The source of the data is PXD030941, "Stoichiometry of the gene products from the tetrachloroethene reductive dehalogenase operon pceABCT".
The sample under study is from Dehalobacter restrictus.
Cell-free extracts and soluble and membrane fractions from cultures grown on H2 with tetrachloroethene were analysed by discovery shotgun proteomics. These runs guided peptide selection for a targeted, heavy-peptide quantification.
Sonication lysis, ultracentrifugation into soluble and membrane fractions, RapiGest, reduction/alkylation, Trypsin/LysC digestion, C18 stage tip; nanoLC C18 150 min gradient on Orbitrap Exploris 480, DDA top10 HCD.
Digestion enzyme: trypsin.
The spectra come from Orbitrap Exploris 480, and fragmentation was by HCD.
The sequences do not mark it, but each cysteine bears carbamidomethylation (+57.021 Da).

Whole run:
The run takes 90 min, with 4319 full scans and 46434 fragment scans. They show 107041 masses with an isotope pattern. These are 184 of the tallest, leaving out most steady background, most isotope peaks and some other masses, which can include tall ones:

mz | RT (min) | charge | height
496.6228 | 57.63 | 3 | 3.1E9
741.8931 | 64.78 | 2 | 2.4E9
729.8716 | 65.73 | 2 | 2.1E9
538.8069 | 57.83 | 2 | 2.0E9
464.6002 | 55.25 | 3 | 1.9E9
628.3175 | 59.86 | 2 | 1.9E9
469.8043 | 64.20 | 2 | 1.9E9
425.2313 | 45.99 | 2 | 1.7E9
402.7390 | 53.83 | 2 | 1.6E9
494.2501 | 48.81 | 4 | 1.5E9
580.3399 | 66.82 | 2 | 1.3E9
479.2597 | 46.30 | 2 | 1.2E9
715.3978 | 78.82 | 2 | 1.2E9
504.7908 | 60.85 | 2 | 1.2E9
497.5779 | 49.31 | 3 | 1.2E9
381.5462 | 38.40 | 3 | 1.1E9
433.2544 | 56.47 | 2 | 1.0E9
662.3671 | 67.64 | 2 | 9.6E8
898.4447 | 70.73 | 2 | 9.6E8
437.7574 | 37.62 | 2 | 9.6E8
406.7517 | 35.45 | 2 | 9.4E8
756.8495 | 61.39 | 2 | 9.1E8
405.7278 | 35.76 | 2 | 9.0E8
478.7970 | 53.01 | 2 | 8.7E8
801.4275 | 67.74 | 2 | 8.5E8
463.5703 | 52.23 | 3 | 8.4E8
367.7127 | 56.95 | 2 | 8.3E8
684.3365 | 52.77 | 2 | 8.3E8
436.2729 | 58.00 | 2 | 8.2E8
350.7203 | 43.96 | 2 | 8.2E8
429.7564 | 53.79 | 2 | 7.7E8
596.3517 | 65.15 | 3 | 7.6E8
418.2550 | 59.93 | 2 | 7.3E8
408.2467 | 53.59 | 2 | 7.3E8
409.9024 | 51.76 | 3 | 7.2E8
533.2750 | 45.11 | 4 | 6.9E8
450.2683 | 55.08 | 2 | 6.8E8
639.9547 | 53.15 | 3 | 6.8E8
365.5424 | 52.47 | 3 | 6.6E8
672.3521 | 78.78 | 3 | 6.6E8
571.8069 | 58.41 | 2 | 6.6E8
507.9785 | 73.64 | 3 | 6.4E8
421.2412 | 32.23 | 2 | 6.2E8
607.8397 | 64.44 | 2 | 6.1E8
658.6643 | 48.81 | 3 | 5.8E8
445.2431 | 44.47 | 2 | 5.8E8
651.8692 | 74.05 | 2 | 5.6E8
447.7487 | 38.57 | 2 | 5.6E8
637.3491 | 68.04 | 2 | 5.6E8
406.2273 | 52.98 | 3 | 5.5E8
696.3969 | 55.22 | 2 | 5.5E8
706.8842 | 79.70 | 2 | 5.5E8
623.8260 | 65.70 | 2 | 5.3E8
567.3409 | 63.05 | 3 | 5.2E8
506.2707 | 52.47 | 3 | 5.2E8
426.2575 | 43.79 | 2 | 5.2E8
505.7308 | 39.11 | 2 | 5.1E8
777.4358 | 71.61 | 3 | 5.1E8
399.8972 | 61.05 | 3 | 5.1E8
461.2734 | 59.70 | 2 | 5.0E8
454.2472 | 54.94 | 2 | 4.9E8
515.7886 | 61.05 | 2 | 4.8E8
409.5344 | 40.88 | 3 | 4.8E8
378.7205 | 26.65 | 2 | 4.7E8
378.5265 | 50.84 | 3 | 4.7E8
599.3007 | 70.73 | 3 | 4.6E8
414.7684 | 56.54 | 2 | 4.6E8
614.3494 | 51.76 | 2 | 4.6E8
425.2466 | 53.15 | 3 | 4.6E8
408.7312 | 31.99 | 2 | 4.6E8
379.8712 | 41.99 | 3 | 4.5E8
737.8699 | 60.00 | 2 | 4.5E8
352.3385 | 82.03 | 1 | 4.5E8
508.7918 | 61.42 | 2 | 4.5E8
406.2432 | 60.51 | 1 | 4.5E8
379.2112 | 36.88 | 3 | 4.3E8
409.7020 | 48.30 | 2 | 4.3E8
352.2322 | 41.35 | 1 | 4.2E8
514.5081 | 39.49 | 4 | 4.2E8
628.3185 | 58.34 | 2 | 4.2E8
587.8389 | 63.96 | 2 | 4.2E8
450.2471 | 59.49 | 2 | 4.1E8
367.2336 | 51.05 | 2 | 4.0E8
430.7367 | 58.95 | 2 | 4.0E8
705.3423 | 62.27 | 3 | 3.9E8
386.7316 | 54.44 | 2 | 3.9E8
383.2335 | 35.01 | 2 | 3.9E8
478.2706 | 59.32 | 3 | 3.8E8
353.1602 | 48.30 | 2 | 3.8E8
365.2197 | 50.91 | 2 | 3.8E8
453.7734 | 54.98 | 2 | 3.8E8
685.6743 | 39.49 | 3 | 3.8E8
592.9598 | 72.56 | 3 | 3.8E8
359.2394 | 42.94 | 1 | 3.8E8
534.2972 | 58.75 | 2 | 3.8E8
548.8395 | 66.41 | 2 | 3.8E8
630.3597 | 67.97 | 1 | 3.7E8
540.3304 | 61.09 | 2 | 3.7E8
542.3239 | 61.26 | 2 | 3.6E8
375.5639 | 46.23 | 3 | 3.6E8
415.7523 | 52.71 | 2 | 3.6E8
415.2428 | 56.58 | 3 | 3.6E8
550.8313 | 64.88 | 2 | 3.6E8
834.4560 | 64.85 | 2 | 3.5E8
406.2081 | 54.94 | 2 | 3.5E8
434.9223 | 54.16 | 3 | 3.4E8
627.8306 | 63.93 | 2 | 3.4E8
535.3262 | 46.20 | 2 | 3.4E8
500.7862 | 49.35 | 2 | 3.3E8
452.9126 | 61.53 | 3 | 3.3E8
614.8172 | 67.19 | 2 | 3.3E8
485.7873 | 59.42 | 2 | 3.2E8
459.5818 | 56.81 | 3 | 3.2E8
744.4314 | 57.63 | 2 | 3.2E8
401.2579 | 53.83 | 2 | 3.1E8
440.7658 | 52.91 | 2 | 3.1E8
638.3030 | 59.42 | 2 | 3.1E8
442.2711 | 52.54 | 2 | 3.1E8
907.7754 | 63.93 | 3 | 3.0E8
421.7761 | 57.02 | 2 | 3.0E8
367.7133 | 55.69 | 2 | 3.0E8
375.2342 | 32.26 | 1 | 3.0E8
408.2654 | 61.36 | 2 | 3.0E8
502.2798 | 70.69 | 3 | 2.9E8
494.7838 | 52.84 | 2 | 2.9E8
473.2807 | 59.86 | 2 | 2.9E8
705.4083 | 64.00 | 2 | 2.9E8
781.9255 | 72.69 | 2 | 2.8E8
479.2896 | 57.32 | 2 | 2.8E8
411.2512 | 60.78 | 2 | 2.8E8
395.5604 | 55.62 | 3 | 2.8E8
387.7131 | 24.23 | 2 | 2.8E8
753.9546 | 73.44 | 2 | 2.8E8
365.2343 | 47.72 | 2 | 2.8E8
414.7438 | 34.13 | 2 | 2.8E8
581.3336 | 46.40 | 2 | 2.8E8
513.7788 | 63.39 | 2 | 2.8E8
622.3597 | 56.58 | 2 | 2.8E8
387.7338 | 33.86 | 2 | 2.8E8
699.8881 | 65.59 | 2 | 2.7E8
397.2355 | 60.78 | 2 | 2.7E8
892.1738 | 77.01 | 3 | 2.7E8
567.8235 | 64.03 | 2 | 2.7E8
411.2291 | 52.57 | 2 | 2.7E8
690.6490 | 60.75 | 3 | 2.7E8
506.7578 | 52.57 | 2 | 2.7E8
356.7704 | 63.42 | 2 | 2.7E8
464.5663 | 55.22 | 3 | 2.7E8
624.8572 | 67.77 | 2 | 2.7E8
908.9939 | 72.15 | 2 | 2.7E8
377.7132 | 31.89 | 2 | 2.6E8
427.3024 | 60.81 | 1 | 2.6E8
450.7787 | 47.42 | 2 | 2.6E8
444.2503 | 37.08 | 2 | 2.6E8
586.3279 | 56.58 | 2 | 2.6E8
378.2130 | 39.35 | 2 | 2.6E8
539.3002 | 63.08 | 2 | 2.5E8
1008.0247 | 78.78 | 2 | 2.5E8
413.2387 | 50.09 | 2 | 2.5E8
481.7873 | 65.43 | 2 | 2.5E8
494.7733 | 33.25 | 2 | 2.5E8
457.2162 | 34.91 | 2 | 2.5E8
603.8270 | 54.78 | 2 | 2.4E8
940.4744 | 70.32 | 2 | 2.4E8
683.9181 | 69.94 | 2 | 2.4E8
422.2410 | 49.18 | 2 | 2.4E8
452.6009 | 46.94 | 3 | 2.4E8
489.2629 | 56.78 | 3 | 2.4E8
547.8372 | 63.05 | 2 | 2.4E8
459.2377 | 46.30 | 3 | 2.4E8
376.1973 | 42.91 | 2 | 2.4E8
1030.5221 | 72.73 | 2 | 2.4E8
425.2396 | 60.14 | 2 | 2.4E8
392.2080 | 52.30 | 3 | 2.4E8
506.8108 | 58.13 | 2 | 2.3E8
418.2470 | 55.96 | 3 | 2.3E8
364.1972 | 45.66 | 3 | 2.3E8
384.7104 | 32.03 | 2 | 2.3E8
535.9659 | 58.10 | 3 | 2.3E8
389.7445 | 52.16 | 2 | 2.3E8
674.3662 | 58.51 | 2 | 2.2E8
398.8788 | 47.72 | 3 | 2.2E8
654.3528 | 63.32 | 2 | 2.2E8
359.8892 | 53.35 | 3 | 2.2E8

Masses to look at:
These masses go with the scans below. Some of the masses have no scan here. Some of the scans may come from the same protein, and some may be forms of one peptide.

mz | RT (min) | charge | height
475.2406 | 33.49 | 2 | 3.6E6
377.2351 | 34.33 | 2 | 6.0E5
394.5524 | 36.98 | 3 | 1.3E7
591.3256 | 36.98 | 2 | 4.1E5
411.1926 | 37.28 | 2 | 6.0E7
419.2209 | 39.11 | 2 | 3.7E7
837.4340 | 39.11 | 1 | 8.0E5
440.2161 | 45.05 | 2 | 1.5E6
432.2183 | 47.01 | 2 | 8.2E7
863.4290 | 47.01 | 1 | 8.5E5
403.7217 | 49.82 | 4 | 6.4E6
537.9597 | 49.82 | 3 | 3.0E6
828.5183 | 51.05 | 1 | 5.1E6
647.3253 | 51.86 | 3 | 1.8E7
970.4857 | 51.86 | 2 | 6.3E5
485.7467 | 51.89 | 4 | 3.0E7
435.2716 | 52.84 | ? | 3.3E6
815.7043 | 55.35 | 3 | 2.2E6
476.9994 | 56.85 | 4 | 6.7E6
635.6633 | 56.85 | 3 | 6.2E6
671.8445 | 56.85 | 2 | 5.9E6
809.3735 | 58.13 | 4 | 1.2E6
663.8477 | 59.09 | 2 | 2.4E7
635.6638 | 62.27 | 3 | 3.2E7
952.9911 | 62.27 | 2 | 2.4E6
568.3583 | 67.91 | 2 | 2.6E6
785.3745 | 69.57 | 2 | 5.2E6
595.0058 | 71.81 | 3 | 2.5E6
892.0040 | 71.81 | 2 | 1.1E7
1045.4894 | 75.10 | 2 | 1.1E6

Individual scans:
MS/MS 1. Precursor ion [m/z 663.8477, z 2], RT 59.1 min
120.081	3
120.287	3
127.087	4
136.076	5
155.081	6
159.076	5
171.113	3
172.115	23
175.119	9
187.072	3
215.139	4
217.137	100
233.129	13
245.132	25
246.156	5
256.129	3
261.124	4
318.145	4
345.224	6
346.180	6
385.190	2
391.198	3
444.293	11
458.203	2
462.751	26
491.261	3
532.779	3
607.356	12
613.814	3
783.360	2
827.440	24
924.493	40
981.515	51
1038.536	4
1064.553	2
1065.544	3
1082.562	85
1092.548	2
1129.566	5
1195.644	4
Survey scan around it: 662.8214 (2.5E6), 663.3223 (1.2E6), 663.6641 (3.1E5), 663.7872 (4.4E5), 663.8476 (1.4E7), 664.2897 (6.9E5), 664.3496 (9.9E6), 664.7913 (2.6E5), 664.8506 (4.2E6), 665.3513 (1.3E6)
Best candidate: MITGPYGYVVAR, firm
Protein: Diaminopimelate decarboxylase (lysA, A0A857DGJ6)
Ion assignments: internal-GP-CO at 127.087 | immonium Y at 136.076 | internal-GP at 155.081 | internal-TG at 159.076 | internal-VA at 171.113 | y_1 at 175.119 | internal-IT at 215.139 | a_2 at 217.137 | internal-PY-CO at 233.129 | b_2 at 245.132 | y_2 at 246.156 | internal-TGP at 256.129 | internal-PY at 261.124 | internal-GPY at 318.145 | y_3 at 345.224 | b_3 at 346.180 | b_4-H2O at 385.190 | y_4 at 444.293 | y_8²⁺ at 462.751 | y_9²⁺ at 491.261 | y_10-H2O²⁺ at 532.779 | y_5 at 607.356 | y_7 at 827.440 | y_8 at 924.493 | y_9 at 981.515 | y_10-H2O at 1064.553 | y_10-NH3 at 1065.544 | y_10 at 1082.562 | y_11 at 1195.644

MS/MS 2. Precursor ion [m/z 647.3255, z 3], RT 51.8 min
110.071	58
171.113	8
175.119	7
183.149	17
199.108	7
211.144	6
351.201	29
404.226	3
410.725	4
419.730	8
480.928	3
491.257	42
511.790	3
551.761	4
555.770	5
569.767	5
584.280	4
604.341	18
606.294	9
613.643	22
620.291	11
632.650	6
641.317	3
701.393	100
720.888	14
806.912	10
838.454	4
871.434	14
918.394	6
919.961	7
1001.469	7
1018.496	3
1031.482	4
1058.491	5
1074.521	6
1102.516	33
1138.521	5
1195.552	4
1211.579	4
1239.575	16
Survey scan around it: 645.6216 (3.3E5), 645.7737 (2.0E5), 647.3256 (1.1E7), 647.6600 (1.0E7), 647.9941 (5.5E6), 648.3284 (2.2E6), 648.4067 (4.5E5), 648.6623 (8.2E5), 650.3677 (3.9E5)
Best candidate: TPEGDFRDIAHPISSAAR, firm
Protein: Putative septation protein SpoVG (spoVG, A0A857DDQ2)
Ion assignments: immonium H at 110.071 | a_2 at 171.113 | y_1 at 175.119 | internal-PI-CO at 183.149 | b_2 at 199.108 | internal-PI at 211.144 | y_7²⁺ at 351.201 | y_4 at 404.226 | y_8-H2O²⁺ at 410.725 | y_8²⁺ at 419.730 | y_5 at 491.257 | y_10²⁺ at 511.790 | b_10²⁺ at 551.761 | y_6 at 604.341 | y_17³⁺ at 613.643 | b_11²⁺ at 620.291 | precursor-H2O³⁺ at 641.317 | y_7 at 701.393 | y_13²⁺ at 720.888 | y_15²⁺ at 806.912 | y_8 at 838.454 | y_16²⁺ at 871.434 | b_8 at 918.394 | y_17²⁺ at 919.961 | b_9 at 1031.482 | a_10 at 1074.521 | b_10 at 1102.516 | a_11 at 1211.579 | b_11 at 1239.575

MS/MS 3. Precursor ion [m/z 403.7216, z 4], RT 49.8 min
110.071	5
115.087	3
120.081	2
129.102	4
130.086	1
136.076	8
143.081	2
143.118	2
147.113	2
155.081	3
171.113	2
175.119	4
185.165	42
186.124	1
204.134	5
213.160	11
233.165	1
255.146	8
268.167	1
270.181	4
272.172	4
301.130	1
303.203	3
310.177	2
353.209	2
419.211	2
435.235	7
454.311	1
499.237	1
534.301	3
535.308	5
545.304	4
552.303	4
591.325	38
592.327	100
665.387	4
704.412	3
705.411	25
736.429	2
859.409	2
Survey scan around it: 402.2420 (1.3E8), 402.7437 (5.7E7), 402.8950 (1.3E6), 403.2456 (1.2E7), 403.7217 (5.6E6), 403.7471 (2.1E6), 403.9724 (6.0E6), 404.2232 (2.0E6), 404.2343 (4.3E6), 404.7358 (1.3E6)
Best candidate: PGIYGAYHHITVVGK, firm
Protein: Diaminopimelate decarboxylase (lysA, A0A857DGJ6)
Ion assignments: immonium H at 110.071 | y_1-H2O at 129.102 | y_1-NH3 at 130.086 | immonium Y at 136.076 | y_1 at 147.113 | b_2 at 155.081 | y_2-H2O at 186.124 | y_2 at 204.134 | b_3 at 268.167 | y_3 at 303.203 | y_11²⁺ at 591.325 | y_7-NH3 at 736.429 | b_8 at 859.409

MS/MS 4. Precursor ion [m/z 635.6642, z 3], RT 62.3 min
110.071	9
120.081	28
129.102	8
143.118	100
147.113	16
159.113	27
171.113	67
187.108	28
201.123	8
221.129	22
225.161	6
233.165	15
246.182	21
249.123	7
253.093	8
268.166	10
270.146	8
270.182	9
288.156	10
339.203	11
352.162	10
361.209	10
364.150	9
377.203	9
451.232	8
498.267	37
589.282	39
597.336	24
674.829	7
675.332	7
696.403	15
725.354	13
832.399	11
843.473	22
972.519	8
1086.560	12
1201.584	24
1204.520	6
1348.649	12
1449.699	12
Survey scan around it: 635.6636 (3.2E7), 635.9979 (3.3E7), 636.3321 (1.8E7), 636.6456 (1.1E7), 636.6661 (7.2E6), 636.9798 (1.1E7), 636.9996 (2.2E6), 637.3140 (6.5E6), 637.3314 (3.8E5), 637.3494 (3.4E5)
Best candidate: AVVSVTFDNEFVVHDVK, firm
Protein: Putative septation protein SpoVG (spoVG, A0A857DDQ2)
Ion assignments: immonium H at 110.071 | immonium F at 120.081 | y_1-H2O at 129.102 | a_2 at 143.118 | y_1 at 147.113 | internal-VS-CO at 159.113 | b_2 at 171.113 | internal-VS at 187.108 | internal-VT at 201.123 | internal-TF-CO at 221.129 | y_2 at 246.182 | internal-TF at 249.123 | internal-HD at 253.093 | internal-SVT-H2O at 270.146 | b_3 at 270.182 | internal-SVT at 288.156 | b_4-H2O at 339.203 | internal-VHD at 352.162 | y_3 at 361.209 | internal-TFD at 364.150 | internal-VVHD at 451.232 | y_4 at 498.267 | y_5 at 597.336 | y_11²⁺ at 674.829 | y_11²⁺ M+1 at 675.332 | y_6 at 696.403 | y_12²⁺ at 725.354 | y_7 at 843.473 | y_8 at 972.519 | y_9 at 1086.560 | y_10 at 1201.584 | y_11 at 1348.649 | y_12 at 1449.699

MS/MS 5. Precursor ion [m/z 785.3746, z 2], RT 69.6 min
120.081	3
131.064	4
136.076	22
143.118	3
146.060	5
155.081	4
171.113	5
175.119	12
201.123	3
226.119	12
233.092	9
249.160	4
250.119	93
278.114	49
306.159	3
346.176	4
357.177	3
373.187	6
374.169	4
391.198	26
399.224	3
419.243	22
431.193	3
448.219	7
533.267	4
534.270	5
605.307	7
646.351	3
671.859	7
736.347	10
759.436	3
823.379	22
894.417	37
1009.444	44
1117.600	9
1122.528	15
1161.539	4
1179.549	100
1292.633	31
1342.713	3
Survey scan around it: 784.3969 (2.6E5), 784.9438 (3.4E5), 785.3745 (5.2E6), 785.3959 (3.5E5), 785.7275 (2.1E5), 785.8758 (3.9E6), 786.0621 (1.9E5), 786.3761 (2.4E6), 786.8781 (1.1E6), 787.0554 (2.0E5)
Best candidate: NYIGLDASMADLMR, firm
Protein: Diaminopimelate decarboxylase (lysA, A0A857DGJ6)
Ion assignments: immonium Y at 136.076 | internal-IG-CO at 143.118 | internal-IG at 171.113 | y_1 at 175.119 | a_2 at 250.119 | b_2 at 278.114 | y_2 at 306.159 | internal-GLDA at 357.177 | b_3-H2O at 373.187 | b_3-NH3 at 374.169 | b_3 at 391.198 | internal-IGLD at 399.224 | y_3 at 419.243 | b_4-NH3 at 431.193 | b_4 at 448.219 | y_4 at 534.270 | y_5 at 605.307 | y_6 at 736.347 | y_7 at 823.379 | y_8 at 894.417 | y_9 at 1009.444 | y_10 at 1122.528 | y_11-H2O at 1161.539 | y_11 at 1179.549 | y_12 at 1292.633

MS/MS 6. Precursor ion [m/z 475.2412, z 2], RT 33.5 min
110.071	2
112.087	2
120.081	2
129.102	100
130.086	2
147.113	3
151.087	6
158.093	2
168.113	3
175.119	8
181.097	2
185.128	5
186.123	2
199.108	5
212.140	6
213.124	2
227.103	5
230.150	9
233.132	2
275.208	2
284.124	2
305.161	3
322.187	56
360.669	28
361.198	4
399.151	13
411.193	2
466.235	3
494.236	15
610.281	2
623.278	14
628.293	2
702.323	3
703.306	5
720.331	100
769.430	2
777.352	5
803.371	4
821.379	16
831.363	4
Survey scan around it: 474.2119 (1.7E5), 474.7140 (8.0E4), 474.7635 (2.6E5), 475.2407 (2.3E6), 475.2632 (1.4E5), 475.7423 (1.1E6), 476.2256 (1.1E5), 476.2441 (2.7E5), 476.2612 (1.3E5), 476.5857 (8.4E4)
Best candidate: KTPEGDFR, firm
Protein: Putative septation protein SpoVG (spoVG, A0A857DDQ2)
Ion assignments: immonium R-NH3 at 112.087 | immonium F at 120.081 | y_1-NH3 at 158.093 | y_1 at 175.119 | internal-TP-H2O at 181.097 | internal-TP at 199.108 | b_2-H2O at 212.140 | b_2-NH3 at 213.124 | internal-PE at 227.103 | b_2 at 230.150 | internal-PEG at 284.124 | y_2-NH3 at 305.161 | y_2 at 322.187 | y_6²⁺ at 360.669 | internal-PEGD at 399.151 | y_7²⁺ at 411.193 | precursor-H2O²⁺ at 466.235 | y_4 at 494.236 | b_6-H2O at 610.281 | y_5 at 623.278 | b_6 at 628.293 | y_6-H2O at 702.323 | y_6-NH3 at 703.306 | y_6 at 720.331 | y_7-H2O at 803.371 | y_7 at 821.379

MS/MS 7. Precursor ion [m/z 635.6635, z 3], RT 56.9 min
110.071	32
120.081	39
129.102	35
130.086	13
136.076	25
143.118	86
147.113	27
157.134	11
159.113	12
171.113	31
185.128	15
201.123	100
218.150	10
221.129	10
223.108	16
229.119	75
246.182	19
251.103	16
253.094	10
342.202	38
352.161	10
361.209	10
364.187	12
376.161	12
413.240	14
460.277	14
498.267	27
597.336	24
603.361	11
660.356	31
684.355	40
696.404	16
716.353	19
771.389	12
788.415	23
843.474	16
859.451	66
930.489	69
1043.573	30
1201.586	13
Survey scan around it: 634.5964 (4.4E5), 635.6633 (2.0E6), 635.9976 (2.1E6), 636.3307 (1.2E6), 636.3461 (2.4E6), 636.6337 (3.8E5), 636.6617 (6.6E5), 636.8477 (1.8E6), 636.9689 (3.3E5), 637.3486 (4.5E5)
The same precursor as scan 4, but 5 min earlier. Recurring here: scan 4's y_1, y_2, y_3, y_4, y_5, y_6, y_7 and y_10.
Best candidate: AVVSVTFDNEFVVHDVK, firm
Protein: Putative septation protein SpoVG (spoVG, A0A857DDQ2)
Ion assignments: immonium H at 110.071 | immonium F at 120.081 | y_1-H2O at 129.102 | y_1-NH3 at 130.086 | a_2 at 143.118 | y_1 at 147.113 | b_2 at 171.113 | y_2 at 246.182 | internal-VHD at 352.161 | y_3 at 361.209 | y_7-H2O²⁺ at 413.240 | y_4 at 498.267 | y_5 at 597.336 | y_6 at 696.404 | y_12-H2O²⁺ at 716.353 | y_7 at 843.474 | y_10 at 1201.586
Probably co-isolated: DILAAQAEIEAK, charge 2, m/z 636.35; its peaks: y_2 at 218.150 | b_2 at 229.119 | b_3 at 342.202 | y_4 at 460.277 | y_6 at 660.356 | y_7 at 788.415 | y_8 at 859.451 | y_9 at 930.489 | y_10 at 1043.573

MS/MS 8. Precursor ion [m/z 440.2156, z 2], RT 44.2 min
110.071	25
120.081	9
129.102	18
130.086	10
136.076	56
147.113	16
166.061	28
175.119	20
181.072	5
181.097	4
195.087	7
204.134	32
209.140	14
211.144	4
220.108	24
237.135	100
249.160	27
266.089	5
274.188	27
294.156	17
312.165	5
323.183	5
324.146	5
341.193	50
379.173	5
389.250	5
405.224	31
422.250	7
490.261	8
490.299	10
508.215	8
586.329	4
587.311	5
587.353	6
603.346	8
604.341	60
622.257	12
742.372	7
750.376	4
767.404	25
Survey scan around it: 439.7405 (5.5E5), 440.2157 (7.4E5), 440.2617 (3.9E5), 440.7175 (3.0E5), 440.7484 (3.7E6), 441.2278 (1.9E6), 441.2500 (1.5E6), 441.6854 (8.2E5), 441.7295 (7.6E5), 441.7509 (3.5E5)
Best candidate: M[Oxidation]EITDVR, good
Protein: Putative septation protein SpoVG (spoVG, A0A857DDQ2)
Ion assignments: y_1 at 175.119 | y_2 at 274.188 | y_4 at 490.261 | y_5-NH3 at 586.329 | y_5 at 603.346

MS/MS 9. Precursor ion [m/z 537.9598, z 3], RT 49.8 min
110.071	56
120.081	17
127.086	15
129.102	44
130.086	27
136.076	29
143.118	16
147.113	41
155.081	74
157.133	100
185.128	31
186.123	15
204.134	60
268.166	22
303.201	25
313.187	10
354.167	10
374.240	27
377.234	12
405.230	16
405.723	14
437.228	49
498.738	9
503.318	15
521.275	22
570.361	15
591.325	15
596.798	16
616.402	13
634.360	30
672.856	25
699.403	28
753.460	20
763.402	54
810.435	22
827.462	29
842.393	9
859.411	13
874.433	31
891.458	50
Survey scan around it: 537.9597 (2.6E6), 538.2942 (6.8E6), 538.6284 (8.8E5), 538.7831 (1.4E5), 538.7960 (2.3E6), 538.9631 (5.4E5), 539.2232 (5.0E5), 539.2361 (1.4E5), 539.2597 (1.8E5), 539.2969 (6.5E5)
The same neutral mass as scan 3, in a different charge state and at about the same time. The peaks in common include scan 3's b_2, b_3, b_8, y_1, y_2, y_3 and y_11²⁺.
Best candidate: PGIYGAYHHITVVGK, firm
Protein: Diaminopimelate decarboxylase (lysA, A0A857DGJ6)
Ion assignments: immonium H at 110.071 | a_2 at 127.086 | y_1-H2O at 129.102 | y_1-NH3 at 130.086 | immonium Y at 136.076 | y_1 at 147.113 | b_2 at 155.081 | y_2-H2O at 186.123 | y_2 at 204.134 | b_3 at 268.166 | y_3 at 303.201 | y_7²⁺ at 377.234 | b_9²⁺ at 498.738 | y_5 at 503.318 | y_11²⁺ at 591.325 | b_11-H2O²⁺ at 596.798 | y_6 at 616.402 | y_12²⁺ at 672.856 | y_7 at 753.460 | b_8 at 859.411

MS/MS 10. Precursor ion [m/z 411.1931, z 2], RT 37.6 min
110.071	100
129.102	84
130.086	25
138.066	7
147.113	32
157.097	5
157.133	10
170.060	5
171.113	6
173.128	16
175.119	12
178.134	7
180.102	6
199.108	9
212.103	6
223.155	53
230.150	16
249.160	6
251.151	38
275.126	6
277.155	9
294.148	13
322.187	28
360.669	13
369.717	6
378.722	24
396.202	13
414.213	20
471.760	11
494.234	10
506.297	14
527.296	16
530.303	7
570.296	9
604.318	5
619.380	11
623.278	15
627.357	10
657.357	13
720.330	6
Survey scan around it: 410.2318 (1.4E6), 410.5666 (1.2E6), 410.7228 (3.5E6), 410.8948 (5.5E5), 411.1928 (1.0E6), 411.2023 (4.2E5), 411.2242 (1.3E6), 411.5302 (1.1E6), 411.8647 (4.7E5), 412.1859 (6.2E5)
Relative to scan 6, this peptide measures about 128.10 Da lighter. Recurring here: that scan's y_1, y_2, y_4, y_5, y_6 and y_6²⁺.
Best candidate: TPEGDFR, fair
Protein: Putative septation protein SpoVG (spoVG, A0A857DDQ2), if the peptide is right
Ion assignments: a_2 at 171.113 | y_1 at 175.119 | b_2 at 199.108 | y_2 at 322.187 | y_6²⁺ at 360.669 | y_4 at 494.234 | y_5 at 623.278 | y_6 at 720.330

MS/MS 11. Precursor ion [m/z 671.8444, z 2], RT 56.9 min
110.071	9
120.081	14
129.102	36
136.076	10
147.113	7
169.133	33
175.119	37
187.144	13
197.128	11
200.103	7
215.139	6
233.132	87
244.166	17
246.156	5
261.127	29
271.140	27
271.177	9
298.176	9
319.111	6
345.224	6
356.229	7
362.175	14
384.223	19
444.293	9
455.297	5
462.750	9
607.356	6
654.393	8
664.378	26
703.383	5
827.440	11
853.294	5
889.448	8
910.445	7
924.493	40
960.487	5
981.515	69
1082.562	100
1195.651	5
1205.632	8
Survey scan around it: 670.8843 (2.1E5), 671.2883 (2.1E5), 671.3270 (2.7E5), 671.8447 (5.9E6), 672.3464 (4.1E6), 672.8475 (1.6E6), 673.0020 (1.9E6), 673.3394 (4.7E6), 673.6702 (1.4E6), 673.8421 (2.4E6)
Relative to scan 1, the neutral mass is about 15.99 Da heavier. Shared peaks include that scan's y_4, y_5, y_7, y_8, y_8²⁺, y_9, y_10 and y_11. Moved by the same mass: scan 1's b_2 to 261.127, b_3 to 362.175.
Best candidate: M[Oxidation]ITGPYGYVVAR, firm
Protein: Diaminopimelate decarboxylase (lysA, A0A857DGJ6)
Ion assignments: immonium Y at 136.076 | y_1 at 175.119 | internal-IT-CO at 187.144 | b_2-CH4SO at 197.128 | internal-IT at 215.139 | a_2 at 233.132 | y_2 at 246.156 | b_2 at 261.127 | b_3-CH4SO at 298.176 | y_3 at 345.224 | b_3 at 362.175 | y_4 at 444.293 | y_8²⁺ at 462.750 | y_5 at 607.356 | y_6 at 664.378 | y_7 at 827.440 | y_8 at 924.493 | y_9 at 981.515 | y_10 at 1082.562 | y_11 at 1195.651

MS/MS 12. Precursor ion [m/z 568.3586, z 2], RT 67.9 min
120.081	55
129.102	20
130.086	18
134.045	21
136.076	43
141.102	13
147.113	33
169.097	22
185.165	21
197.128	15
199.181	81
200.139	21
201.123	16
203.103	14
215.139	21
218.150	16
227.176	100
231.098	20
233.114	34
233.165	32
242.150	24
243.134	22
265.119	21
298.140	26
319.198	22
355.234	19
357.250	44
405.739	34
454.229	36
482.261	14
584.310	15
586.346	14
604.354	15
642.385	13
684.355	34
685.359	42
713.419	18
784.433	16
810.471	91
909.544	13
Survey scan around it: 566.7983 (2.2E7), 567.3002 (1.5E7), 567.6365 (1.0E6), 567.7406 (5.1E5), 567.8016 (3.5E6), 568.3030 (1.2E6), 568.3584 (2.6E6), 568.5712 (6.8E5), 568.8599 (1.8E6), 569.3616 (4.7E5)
Best candidate: LLVPAGLDPLK, firm
Protein: Diaminopimelate decarboxylase (lysA, A0A857DGJ6)
Ion assignments: y_1-H2O at 129.102 | y_1-NH3 at 130.086 | y_1 at 147.113 | a_2 at 199.181 | b_2 at 227.176 | internal-AGL at 242.150 | y_3 at 357.250 | y_8²⁺ at 405.739 | internal-PAGLD at 454.229 | y_6 at 642.385 | y_7 at 713.419 | y_8 at 810.471 | y_9 at 909.544

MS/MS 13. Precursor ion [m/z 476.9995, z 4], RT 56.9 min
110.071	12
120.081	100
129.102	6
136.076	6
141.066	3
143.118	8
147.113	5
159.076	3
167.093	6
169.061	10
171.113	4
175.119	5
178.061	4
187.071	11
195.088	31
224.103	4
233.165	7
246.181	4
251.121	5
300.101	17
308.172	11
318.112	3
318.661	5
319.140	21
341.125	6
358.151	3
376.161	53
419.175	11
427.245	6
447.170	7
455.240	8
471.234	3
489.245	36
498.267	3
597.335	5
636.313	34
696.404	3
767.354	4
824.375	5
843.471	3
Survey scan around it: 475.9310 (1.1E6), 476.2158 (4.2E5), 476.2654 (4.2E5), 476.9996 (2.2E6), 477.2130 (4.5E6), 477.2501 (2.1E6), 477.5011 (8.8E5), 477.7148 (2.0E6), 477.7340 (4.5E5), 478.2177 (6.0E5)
Same neutral mass as scan 7, in a different charge state and at about the same time. The peaks in common include scan 7's b_2, y_1, y_2, y_4, y_5, y_6 and y_7.
Best candidate: AVVSVTFDNEFVVHDVK, good
Protein: Putative septation protein SpoVG (spoVG, A0A857DDQ2)
Ion assignments: immonium H at 110.071 | immonium F at 120.081 | y_1-H2O at 129.102 | a_2 at 143.118 | y_1 at 147.113 | b_2 at 171.113 | y_2 at 246.181 | y_4 at 498.267 | y_5 at 597.335 | y_6 at 696.404 | y_7 at 843.471

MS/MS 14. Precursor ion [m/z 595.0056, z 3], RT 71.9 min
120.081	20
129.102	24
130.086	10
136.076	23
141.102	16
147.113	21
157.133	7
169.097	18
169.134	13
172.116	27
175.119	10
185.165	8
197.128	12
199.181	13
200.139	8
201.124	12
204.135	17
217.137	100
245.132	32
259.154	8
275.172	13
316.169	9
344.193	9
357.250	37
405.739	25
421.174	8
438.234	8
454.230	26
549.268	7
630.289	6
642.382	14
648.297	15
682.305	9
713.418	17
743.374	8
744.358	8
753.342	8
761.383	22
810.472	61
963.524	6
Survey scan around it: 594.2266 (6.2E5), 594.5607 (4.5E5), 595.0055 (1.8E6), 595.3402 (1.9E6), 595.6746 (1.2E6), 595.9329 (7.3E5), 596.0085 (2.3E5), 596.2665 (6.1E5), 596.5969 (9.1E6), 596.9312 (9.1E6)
Relative to scan 12, the neutral mass is about 647.29 Da heavier. Recurring here: that scan's y_1, y_3, y_6, y_7, y_8 and y_8²⁺.
Best candidate: QVYEQLLVPAGLDPLK, good
Protein: Diaminopimelate decarboxylase (lysA, A0A857DGJ6)
Ion assignments: y_1-H2O at 129.102 | y_1-NH3 at 130.086 | immonium Y at 136.076 | y_1 at 147.113 | a_2 at 200.139 | y_3 at 357.250 | y_8²⁺ at 405.739 | internal-YEQ at 421.174 | internal-PAGLD at 454.230 | b_5-H2O at 630.289 | y_6 at 642.382 | b_5 at 648.297 | y_7 at 713.418 | b_6-H2O at 743.374 | b_6-NH3 at 744.358 | b_6 at 761.383 | y_8 at 810.472

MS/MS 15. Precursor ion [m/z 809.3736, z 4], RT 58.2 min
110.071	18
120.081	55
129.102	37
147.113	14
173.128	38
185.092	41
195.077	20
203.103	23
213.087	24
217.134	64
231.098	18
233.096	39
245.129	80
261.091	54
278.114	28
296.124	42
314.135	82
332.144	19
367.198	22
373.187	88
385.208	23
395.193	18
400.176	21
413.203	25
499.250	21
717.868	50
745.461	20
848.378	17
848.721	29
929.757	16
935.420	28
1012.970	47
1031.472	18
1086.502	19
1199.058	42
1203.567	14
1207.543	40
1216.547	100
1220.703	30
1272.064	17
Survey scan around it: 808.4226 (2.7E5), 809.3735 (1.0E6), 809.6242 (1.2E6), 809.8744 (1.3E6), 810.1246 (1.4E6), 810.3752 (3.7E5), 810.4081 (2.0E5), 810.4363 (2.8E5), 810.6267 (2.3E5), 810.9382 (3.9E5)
Best candidate: no reliable match

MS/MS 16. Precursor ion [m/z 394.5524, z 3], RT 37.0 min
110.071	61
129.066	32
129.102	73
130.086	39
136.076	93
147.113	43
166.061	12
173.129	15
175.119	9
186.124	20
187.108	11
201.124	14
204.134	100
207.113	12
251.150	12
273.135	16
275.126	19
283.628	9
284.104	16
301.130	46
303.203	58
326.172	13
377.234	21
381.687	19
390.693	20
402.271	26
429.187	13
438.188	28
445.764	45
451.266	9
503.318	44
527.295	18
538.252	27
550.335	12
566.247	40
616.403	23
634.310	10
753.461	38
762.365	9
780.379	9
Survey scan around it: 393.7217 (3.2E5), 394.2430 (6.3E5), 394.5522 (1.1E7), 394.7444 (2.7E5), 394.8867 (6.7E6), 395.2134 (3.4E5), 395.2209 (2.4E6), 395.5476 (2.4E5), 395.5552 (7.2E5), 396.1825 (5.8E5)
Compared with scan 3, the neutral mass is about 430.22 Da lighter. Shared peaks include that scan's y_1, y_2 and y_3. Moved by the same mass: scan 3's b_8 to 429.187 (b_4 here).
Best candidate: GAYHHITVVGK, firm
Protein: Diaminopimelate decarboxylase (lysA, A0A857DGJ6)
Ion assignments: immonium H at 110.071 | b_2 at 129.066 | y_1-H2O at 129.102 | y_1-NH3 at 130.086 | immonium Y at 136.076 | y_1 at 147.113 | internal-TV-CO at 173.129 | y_2-H2O at 186.124 | y_2-NH3 at 187.108 | internal-TV at 201.124 | y_2 at 204.134 | internal-HI at 251.150 | internal-YH-CO at 273.135 | internal-HH at 275.126 | b_5²⁺ at 283.628 | internal-YH at 301.130 | y_3 at 303.203 | y_7²⁺ at 377.234 | b_7-H2O²⁺ at 381.687 | b_7²⁺ at 390.693 | y_4 at 402.271 | b_4 at 429.187 | internal-YHH at 438.188 | y_8²⁺ at 445.764 | internal-HITV at 451.266 | y_5 at 503.318 | y_9²⁺ at 527.295 | a_5 at 538.252 | b_5 at 566.247 | y_6 at 616.403 | y_7 at 753.461 | b_7-H2O at 762.365 | b_7 at 780.379

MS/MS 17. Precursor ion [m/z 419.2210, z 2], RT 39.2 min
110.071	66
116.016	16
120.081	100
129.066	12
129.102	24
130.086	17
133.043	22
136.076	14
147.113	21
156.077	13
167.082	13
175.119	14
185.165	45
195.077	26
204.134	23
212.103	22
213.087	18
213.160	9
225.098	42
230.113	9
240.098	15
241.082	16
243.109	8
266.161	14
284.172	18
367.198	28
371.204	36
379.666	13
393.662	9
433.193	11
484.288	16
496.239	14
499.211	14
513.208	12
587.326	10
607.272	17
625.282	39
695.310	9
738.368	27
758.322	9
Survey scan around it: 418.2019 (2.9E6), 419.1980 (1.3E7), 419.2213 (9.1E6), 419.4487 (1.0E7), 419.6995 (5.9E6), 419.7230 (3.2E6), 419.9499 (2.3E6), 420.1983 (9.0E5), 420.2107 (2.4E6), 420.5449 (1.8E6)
Best candidate: VLEEYGK, firm
Protein: Putative septation protein SpoVG (spoVG, A0A857DDQ2)
Ion assignments: y_1-H2O at 129.102 | y_1-NH3 at 130.086 | immonium Y at 136.076 | y_1 at 147.113 | a_2 at 185.165 | y_2 at 204.134 | b_2 at 213.160 | y_3 at 367.198 | y_4 at 496.239 | y_5-H2O at 607.272 | y_5 at 625.282 | y_6 at 738.368

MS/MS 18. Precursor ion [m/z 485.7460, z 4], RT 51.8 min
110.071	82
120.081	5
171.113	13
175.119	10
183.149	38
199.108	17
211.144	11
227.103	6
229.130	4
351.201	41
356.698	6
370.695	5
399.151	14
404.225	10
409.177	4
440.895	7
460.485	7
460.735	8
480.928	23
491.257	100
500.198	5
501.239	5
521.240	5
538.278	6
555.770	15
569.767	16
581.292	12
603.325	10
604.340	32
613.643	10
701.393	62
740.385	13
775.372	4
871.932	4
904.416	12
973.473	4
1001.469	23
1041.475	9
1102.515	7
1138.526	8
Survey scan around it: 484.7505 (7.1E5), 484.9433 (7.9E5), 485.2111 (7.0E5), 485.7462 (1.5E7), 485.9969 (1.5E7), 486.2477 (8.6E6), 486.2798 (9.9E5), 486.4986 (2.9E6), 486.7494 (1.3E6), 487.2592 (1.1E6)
The same neutral mass as scan 2, at another charge and at about the same time. Recurring here: scan 2's b_10, y_1, y_4, y_5, y_6, y_7, y_7²⁺ and y_17³⁺.
Best candidate: TPEGDFRDIAHPISSAAR, firm
Protein: Putative septation protein SpoVG (spoVG, A0A857DDQ2)
Ion assignments: immonium H at 110.071 | immonium F at 120.081 | a_2 at 171.113 | y_1 at 175.119 | internal-PI-CO at 183.149 | b_2 at 199.108 | internal-PI at 211.144 | internal-PE at 227.103 | y_2-NH3 at 229.130 | y_7²⁺ at 351.201 | internal-PEGD at 399.151 | y_4 at 404.225 | y_17⁴⁺ at 460.485 | y_17⁴⁺ M+1 at 460.735 | y_13³⁺ at 480.928 | y_5 at 491.257 | b_5 at 500.198 | y_15³⁺ at 538.278 | y_16³⁺ at 581.292 | y_6 at 604.340 | y_17³⁺ at 613.643 | y_7 at 701.393 | b_10 at 1102.515

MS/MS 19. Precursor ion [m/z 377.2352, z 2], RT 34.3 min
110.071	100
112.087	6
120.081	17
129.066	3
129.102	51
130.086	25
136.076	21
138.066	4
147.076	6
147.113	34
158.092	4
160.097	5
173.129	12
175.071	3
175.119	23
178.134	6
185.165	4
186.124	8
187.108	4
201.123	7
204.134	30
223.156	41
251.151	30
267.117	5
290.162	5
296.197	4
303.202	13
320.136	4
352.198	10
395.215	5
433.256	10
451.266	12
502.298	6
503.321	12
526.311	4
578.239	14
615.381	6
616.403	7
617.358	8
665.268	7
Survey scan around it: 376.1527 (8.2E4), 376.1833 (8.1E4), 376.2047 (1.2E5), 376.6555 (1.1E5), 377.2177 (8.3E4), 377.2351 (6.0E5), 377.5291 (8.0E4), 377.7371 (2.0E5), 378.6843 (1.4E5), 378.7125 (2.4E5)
Relative to scan 16, the neutral mass is about 428.18 Da lighter. The peaks in common include scan 16's y_1, y_2, y_3, y_5 and y_6. Shifted by that mass: that scan's b_7 to 352.198 (b_3 here).
Best candidate: HITVVGK, firm
Protein: Diaminopimelate decarboxylase (lysA, A0A857DGJ6)
Ion assignments: immonium H at 110.071 | y_1-H2O at 129.102 | y_1-NH3 at 130.086 | y_1 at 147.113 | internal-TV-CO at 173.129 | y_2-H2O at 186.124 | y_2-NH3 at 187.108 | internal-TV at 201.123 | y_2 at 204.134 | a_2 at 223.156 | b_2 at 251.151 | y_3 at 303.202 | b_3 at 352.198 | b_4-H2O at 433.256 | b_4 at 451.266 | y_5 at 503.321 | y_6 at 616.403

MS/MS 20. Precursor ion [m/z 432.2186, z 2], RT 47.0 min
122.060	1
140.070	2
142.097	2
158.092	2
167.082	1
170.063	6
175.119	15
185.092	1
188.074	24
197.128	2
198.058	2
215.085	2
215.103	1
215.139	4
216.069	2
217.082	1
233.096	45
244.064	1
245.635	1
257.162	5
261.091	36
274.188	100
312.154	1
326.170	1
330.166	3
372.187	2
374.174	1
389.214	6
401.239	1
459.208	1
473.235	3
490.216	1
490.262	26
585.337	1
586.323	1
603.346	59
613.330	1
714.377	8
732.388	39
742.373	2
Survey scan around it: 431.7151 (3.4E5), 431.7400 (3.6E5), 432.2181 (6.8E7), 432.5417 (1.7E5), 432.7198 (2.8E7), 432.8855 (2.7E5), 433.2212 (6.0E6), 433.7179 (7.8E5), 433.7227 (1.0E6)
Relative to scan 8, the neutral mass is about 15.99 Da lighter. Recurring here: that scan's y_1, y_2, y_4 and y_5.
Best candidate: MEITDVR, firm
Protein: Putative septation protein SpoVG (spoVG, A0A857DDQ2)
Ion assignments: y_1-NH3 at 158.092 | y_1 at 175.119 | internal-IT-H2O at 197.128 | internal-DV at 215.103 | internal-IT at 215.139 | internal-TD at 217.082 | a_2 at 233.096 | y_4²⁺ at 245.635 | y_2-NH3 at 257.162 | b_2 at 261.091 | y_2 at 274.188 | internal-ITD-H2O at 312.154 | internal-ITD at 330.166 | y_3-NH3 at 372.187 | b_3 at 374.174 | y_3 at 389.214 | internal-EITD at 459.208 | y_4-NH3 at 473.235 | y_4 at 490.262 | y_5-H2O at 585.337 | y_5-NH3 at 586.323 | y_5 at 603.346 | y_6-H2O at 714.377 | y_6 at 732.388

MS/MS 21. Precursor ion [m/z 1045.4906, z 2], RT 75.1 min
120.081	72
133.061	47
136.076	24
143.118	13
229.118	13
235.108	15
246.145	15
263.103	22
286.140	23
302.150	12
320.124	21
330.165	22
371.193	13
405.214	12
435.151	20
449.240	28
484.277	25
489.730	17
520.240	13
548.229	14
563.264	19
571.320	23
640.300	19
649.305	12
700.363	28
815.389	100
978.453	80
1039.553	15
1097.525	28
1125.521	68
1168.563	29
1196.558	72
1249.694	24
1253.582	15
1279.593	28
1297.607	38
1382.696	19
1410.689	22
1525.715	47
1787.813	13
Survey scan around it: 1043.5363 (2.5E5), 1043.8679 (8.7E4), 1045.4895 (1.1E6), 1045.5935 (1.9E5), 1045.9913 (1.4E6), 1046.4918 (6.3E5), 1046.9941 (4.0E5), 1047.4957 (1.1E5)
Best candidate: RAETIEDYFATLDFDGLN, firm
Protein: Diaminopimelate decarboxylase (lysA, A0A857DGJ6)
Ion assignments: immonium F at 120.081 | y_1 at 133.061 | immonium Y at 136.076 | y_2-NH3 at 229.118 | internal-DF-CO at 235.108 | y_2 at 246.145 | internal-DF at 263.103 | y_3-NH3 at 286.140 | internal-FDG at 320.124 | internal-TLD at 330.165 | internal-DFDG at 435.151 | y_5-NH3 at 548.229 | b_9²⁺ at 563.264 | b_5 at 571.320 | b_11-H2O²⁺ at 640.300 | b_11²⁺ at 649.305 | b_6 at 700.363 | b_7 at 815.389 | b_8 at 978.453 | a_9 at 1097.525 | b_9 at 1125.521 | a_10 at 1168.563 | b_10 at 1196.558 | b_11-H2O at 1279.593 | b_11 at 1297.607 | a_12 at 1382.696 | b_12 at 1410.689 | b_13 at 1525.715 | b_15 at 1787.813

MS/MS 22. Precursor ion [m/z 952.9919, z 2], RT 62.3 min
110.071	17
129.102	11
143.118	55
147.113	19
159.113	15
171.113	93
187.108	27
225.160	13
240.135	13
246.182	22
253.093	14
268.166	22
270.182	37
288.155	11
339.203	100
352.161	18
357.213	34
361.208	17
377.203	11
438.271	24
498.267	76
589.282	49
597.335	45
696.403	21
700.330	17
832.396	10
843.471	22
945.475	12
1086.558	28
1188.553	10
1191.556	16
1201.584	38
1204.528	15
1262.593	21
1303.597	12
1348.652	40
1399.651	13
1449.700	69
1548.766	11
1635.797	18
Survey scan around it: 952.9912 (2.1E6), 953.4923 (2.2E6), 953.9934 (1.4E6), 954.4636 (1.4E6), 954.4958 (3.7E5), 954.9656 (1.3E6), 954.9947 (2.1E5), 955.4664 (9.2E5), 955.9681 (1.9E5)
The same neutral mass as scan 13, at another charge, but 5 min later. Recurring here: that scan's b_2, y_1, y_2, y_4, y_5, y_6 and y_7.
Best candidate: AVVSVTFDNEFVVHDVK, firm
Protein: Putative septation protein SpoVG (spoVG, A0A857DDQ2)
Ion assignments: immonium H at 110.071 | y_1-H2O at 129.102 | a_2 at 143.118 | y_1 at 147.113 | internal-VS-CO at 159.113 | b_2 at 171.113 | internal-VS at 187.108 | y_2 at 246.182 | internal-HD at 253.093 | b_3 at 270.182 | internal-SVT at 288.155 | b_4-H2O at 339.203 | internal-VHD at 352.161 | b_4 at 357.213 | y_3 at 361.208 | b_5-H2O at 438.271 | y_4 at 498.267 | y_5 at 597.335 | y_6 at 696.403 | y_7 at 843.471 | y_9 at 1086.558 | y_10 at 1201.584 | y_11 at 1348.652 | y_12 at 1449.700 | y_13 at 1548.766 | y_14 at 1635.797

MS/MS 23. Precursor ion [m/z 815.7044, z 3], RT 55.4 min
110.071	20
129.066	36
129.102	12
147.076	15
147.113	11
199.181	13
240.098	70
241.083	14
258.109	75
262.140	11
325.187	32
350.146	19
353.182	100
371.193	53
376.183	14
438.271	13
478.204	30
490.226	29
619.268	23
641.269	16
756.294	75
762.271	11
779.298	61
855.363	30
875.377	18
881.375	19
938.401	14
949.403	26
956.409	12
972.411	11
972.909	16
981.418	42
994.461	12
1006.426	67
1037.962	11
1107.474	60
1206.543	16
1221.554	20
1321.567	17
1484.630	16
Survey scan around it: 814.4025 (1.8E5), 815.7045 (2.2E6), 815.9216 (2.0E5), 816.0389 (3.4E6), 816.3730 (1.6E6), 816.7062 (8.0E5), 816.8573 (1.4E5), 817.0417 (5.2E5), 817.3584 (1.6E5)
Best candidate: EQLIPDHQYDVTGGLCENNDK, firm
Protein: Diaminopimelate decarboxylase (lysA, A0A857DGJ6)
Ion assignments: immonium H at 110.071 | y_1-H2O at 129.102 | y_1 at 147.113 | b_2-H2O at 240.098 | b_2-NH3 at 241.083 | b_2 at 258.109 | y_2 at 262.140 | internal-PDH at 350.146 | b_3-H2O at 353.182 | b_3 at 371.193 | y_3 at 376.183 | internal-PDHQ at 478.204 | y_4 at 490.226 | y_5 at 619.268 | internal-PDHQY at 641.269 | internal-PDHQYD at 756.294 | y_6-NH3 at 762.271 | y_6 at 779.298 | y_15²⁺ at 875.377 | y_8 at 949.403 | y_17-H2O²⁺ at 972.411 | y_17-NH3²⁺ at 972.909 | y_17²⁺ at 981.418 | y_9 at 1006.426 | y_18²⁺ at 1037.962 | y_10 at 1107.474 | y_11 at 1206.543 | b_10-H2O at 1221.554 | y_12 at 1321.567 | y_13 at 1484.630

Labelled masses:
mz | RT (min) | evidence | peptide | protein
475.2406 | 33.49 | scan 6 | KTPEGDFR | spoVG
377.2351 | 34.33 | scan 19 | HITVVGK | lysA
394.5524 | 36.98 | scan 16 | GAYHHITVVGK | lysA
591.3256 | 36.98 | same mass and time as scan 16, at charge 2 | GAYHHITVVGK | lysA
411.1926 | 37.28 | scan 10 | TPEGDFR (uncertain) | spoVG, if the peptide is right
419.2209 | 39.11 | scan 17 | VLEEYGK | spoVG
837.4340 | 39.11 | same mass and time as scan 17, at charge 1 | VLEEYGK | spoVG
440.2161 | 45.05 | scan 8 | M[Oxidation]EITDVR | spoVG
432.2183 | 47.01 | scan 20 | MEITDVR | spoVG
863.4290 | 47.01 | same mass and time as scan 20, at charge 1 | MEITDVR | spoVG
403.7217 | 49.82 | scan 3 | PGIYGAYHHITVVGK | lysA
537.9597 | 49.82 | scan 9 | PGIYGAYHHITVVGK | lysA
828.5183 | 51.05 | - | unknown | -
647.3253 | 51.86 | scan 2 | TPEGDFRDIAHPISSAAR | spoVG
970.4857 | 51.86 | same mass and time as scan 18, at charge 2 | TPEGDFRDIAHPISSAAR | spoVG
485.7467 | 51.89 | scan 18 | TPEGDFRDIAHPISSAAR | spoVG
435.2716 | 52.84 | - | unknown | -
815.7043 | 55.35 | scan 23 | EQLIPDHQYDVTGGLCENNDK | lysA
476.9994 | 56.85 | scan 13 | AVVSVTFDNEFVVHDVK | spoVG
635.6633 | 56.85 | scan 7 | AVVSVTFDNEFVVHDVK | spoVG
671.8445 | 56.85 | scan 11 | M[Oxidation]ITGPYGYVVAR | lysA
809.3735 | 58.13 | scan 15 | unknown | -
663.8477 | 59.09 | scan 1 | MITGPYGYVVAR | lysA
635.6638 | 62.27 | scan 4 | AVVSVTFDNEFVVHDVK | spoVG
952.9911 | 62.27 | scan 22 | AVVSVTFDNEFVVHDVK | spoVG
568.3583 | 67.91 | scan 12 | LLVPAGLDPLK | lysA
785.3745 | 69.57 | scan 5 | NYIGLDASMADLMR | lysA
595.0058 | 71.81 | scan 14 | QVYEQLLVPAGLDPLK | lysA
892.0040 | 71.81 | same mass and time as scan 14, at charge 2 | QVYEQLLVPAGLDPLK | lysA
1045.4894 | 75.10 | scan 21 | RAETIEDYFATLDFDGLN | lysA

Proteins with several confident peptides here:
- Scans 1, 3, 5, 9, 11, 12, 14, 16, 19, 21 and 23: 9 peptides of Diaminopimelate decarboxylase (lysA, A0A857DGJ6). These scans cover residues 253-268, 276-287, 297-346 and 400-417 of its 417 residues.
- Scans 2, 4, 6, 7, 8, 13, 17, 18, 20 and 22: 5 peptides of Putative septation protein SpoVG (spoVG, A0A857DDQ2). These scans cover residues 1-7, 19-35, 51-69 and 76-82 of its 85 residues. Scan 10 may belong here too.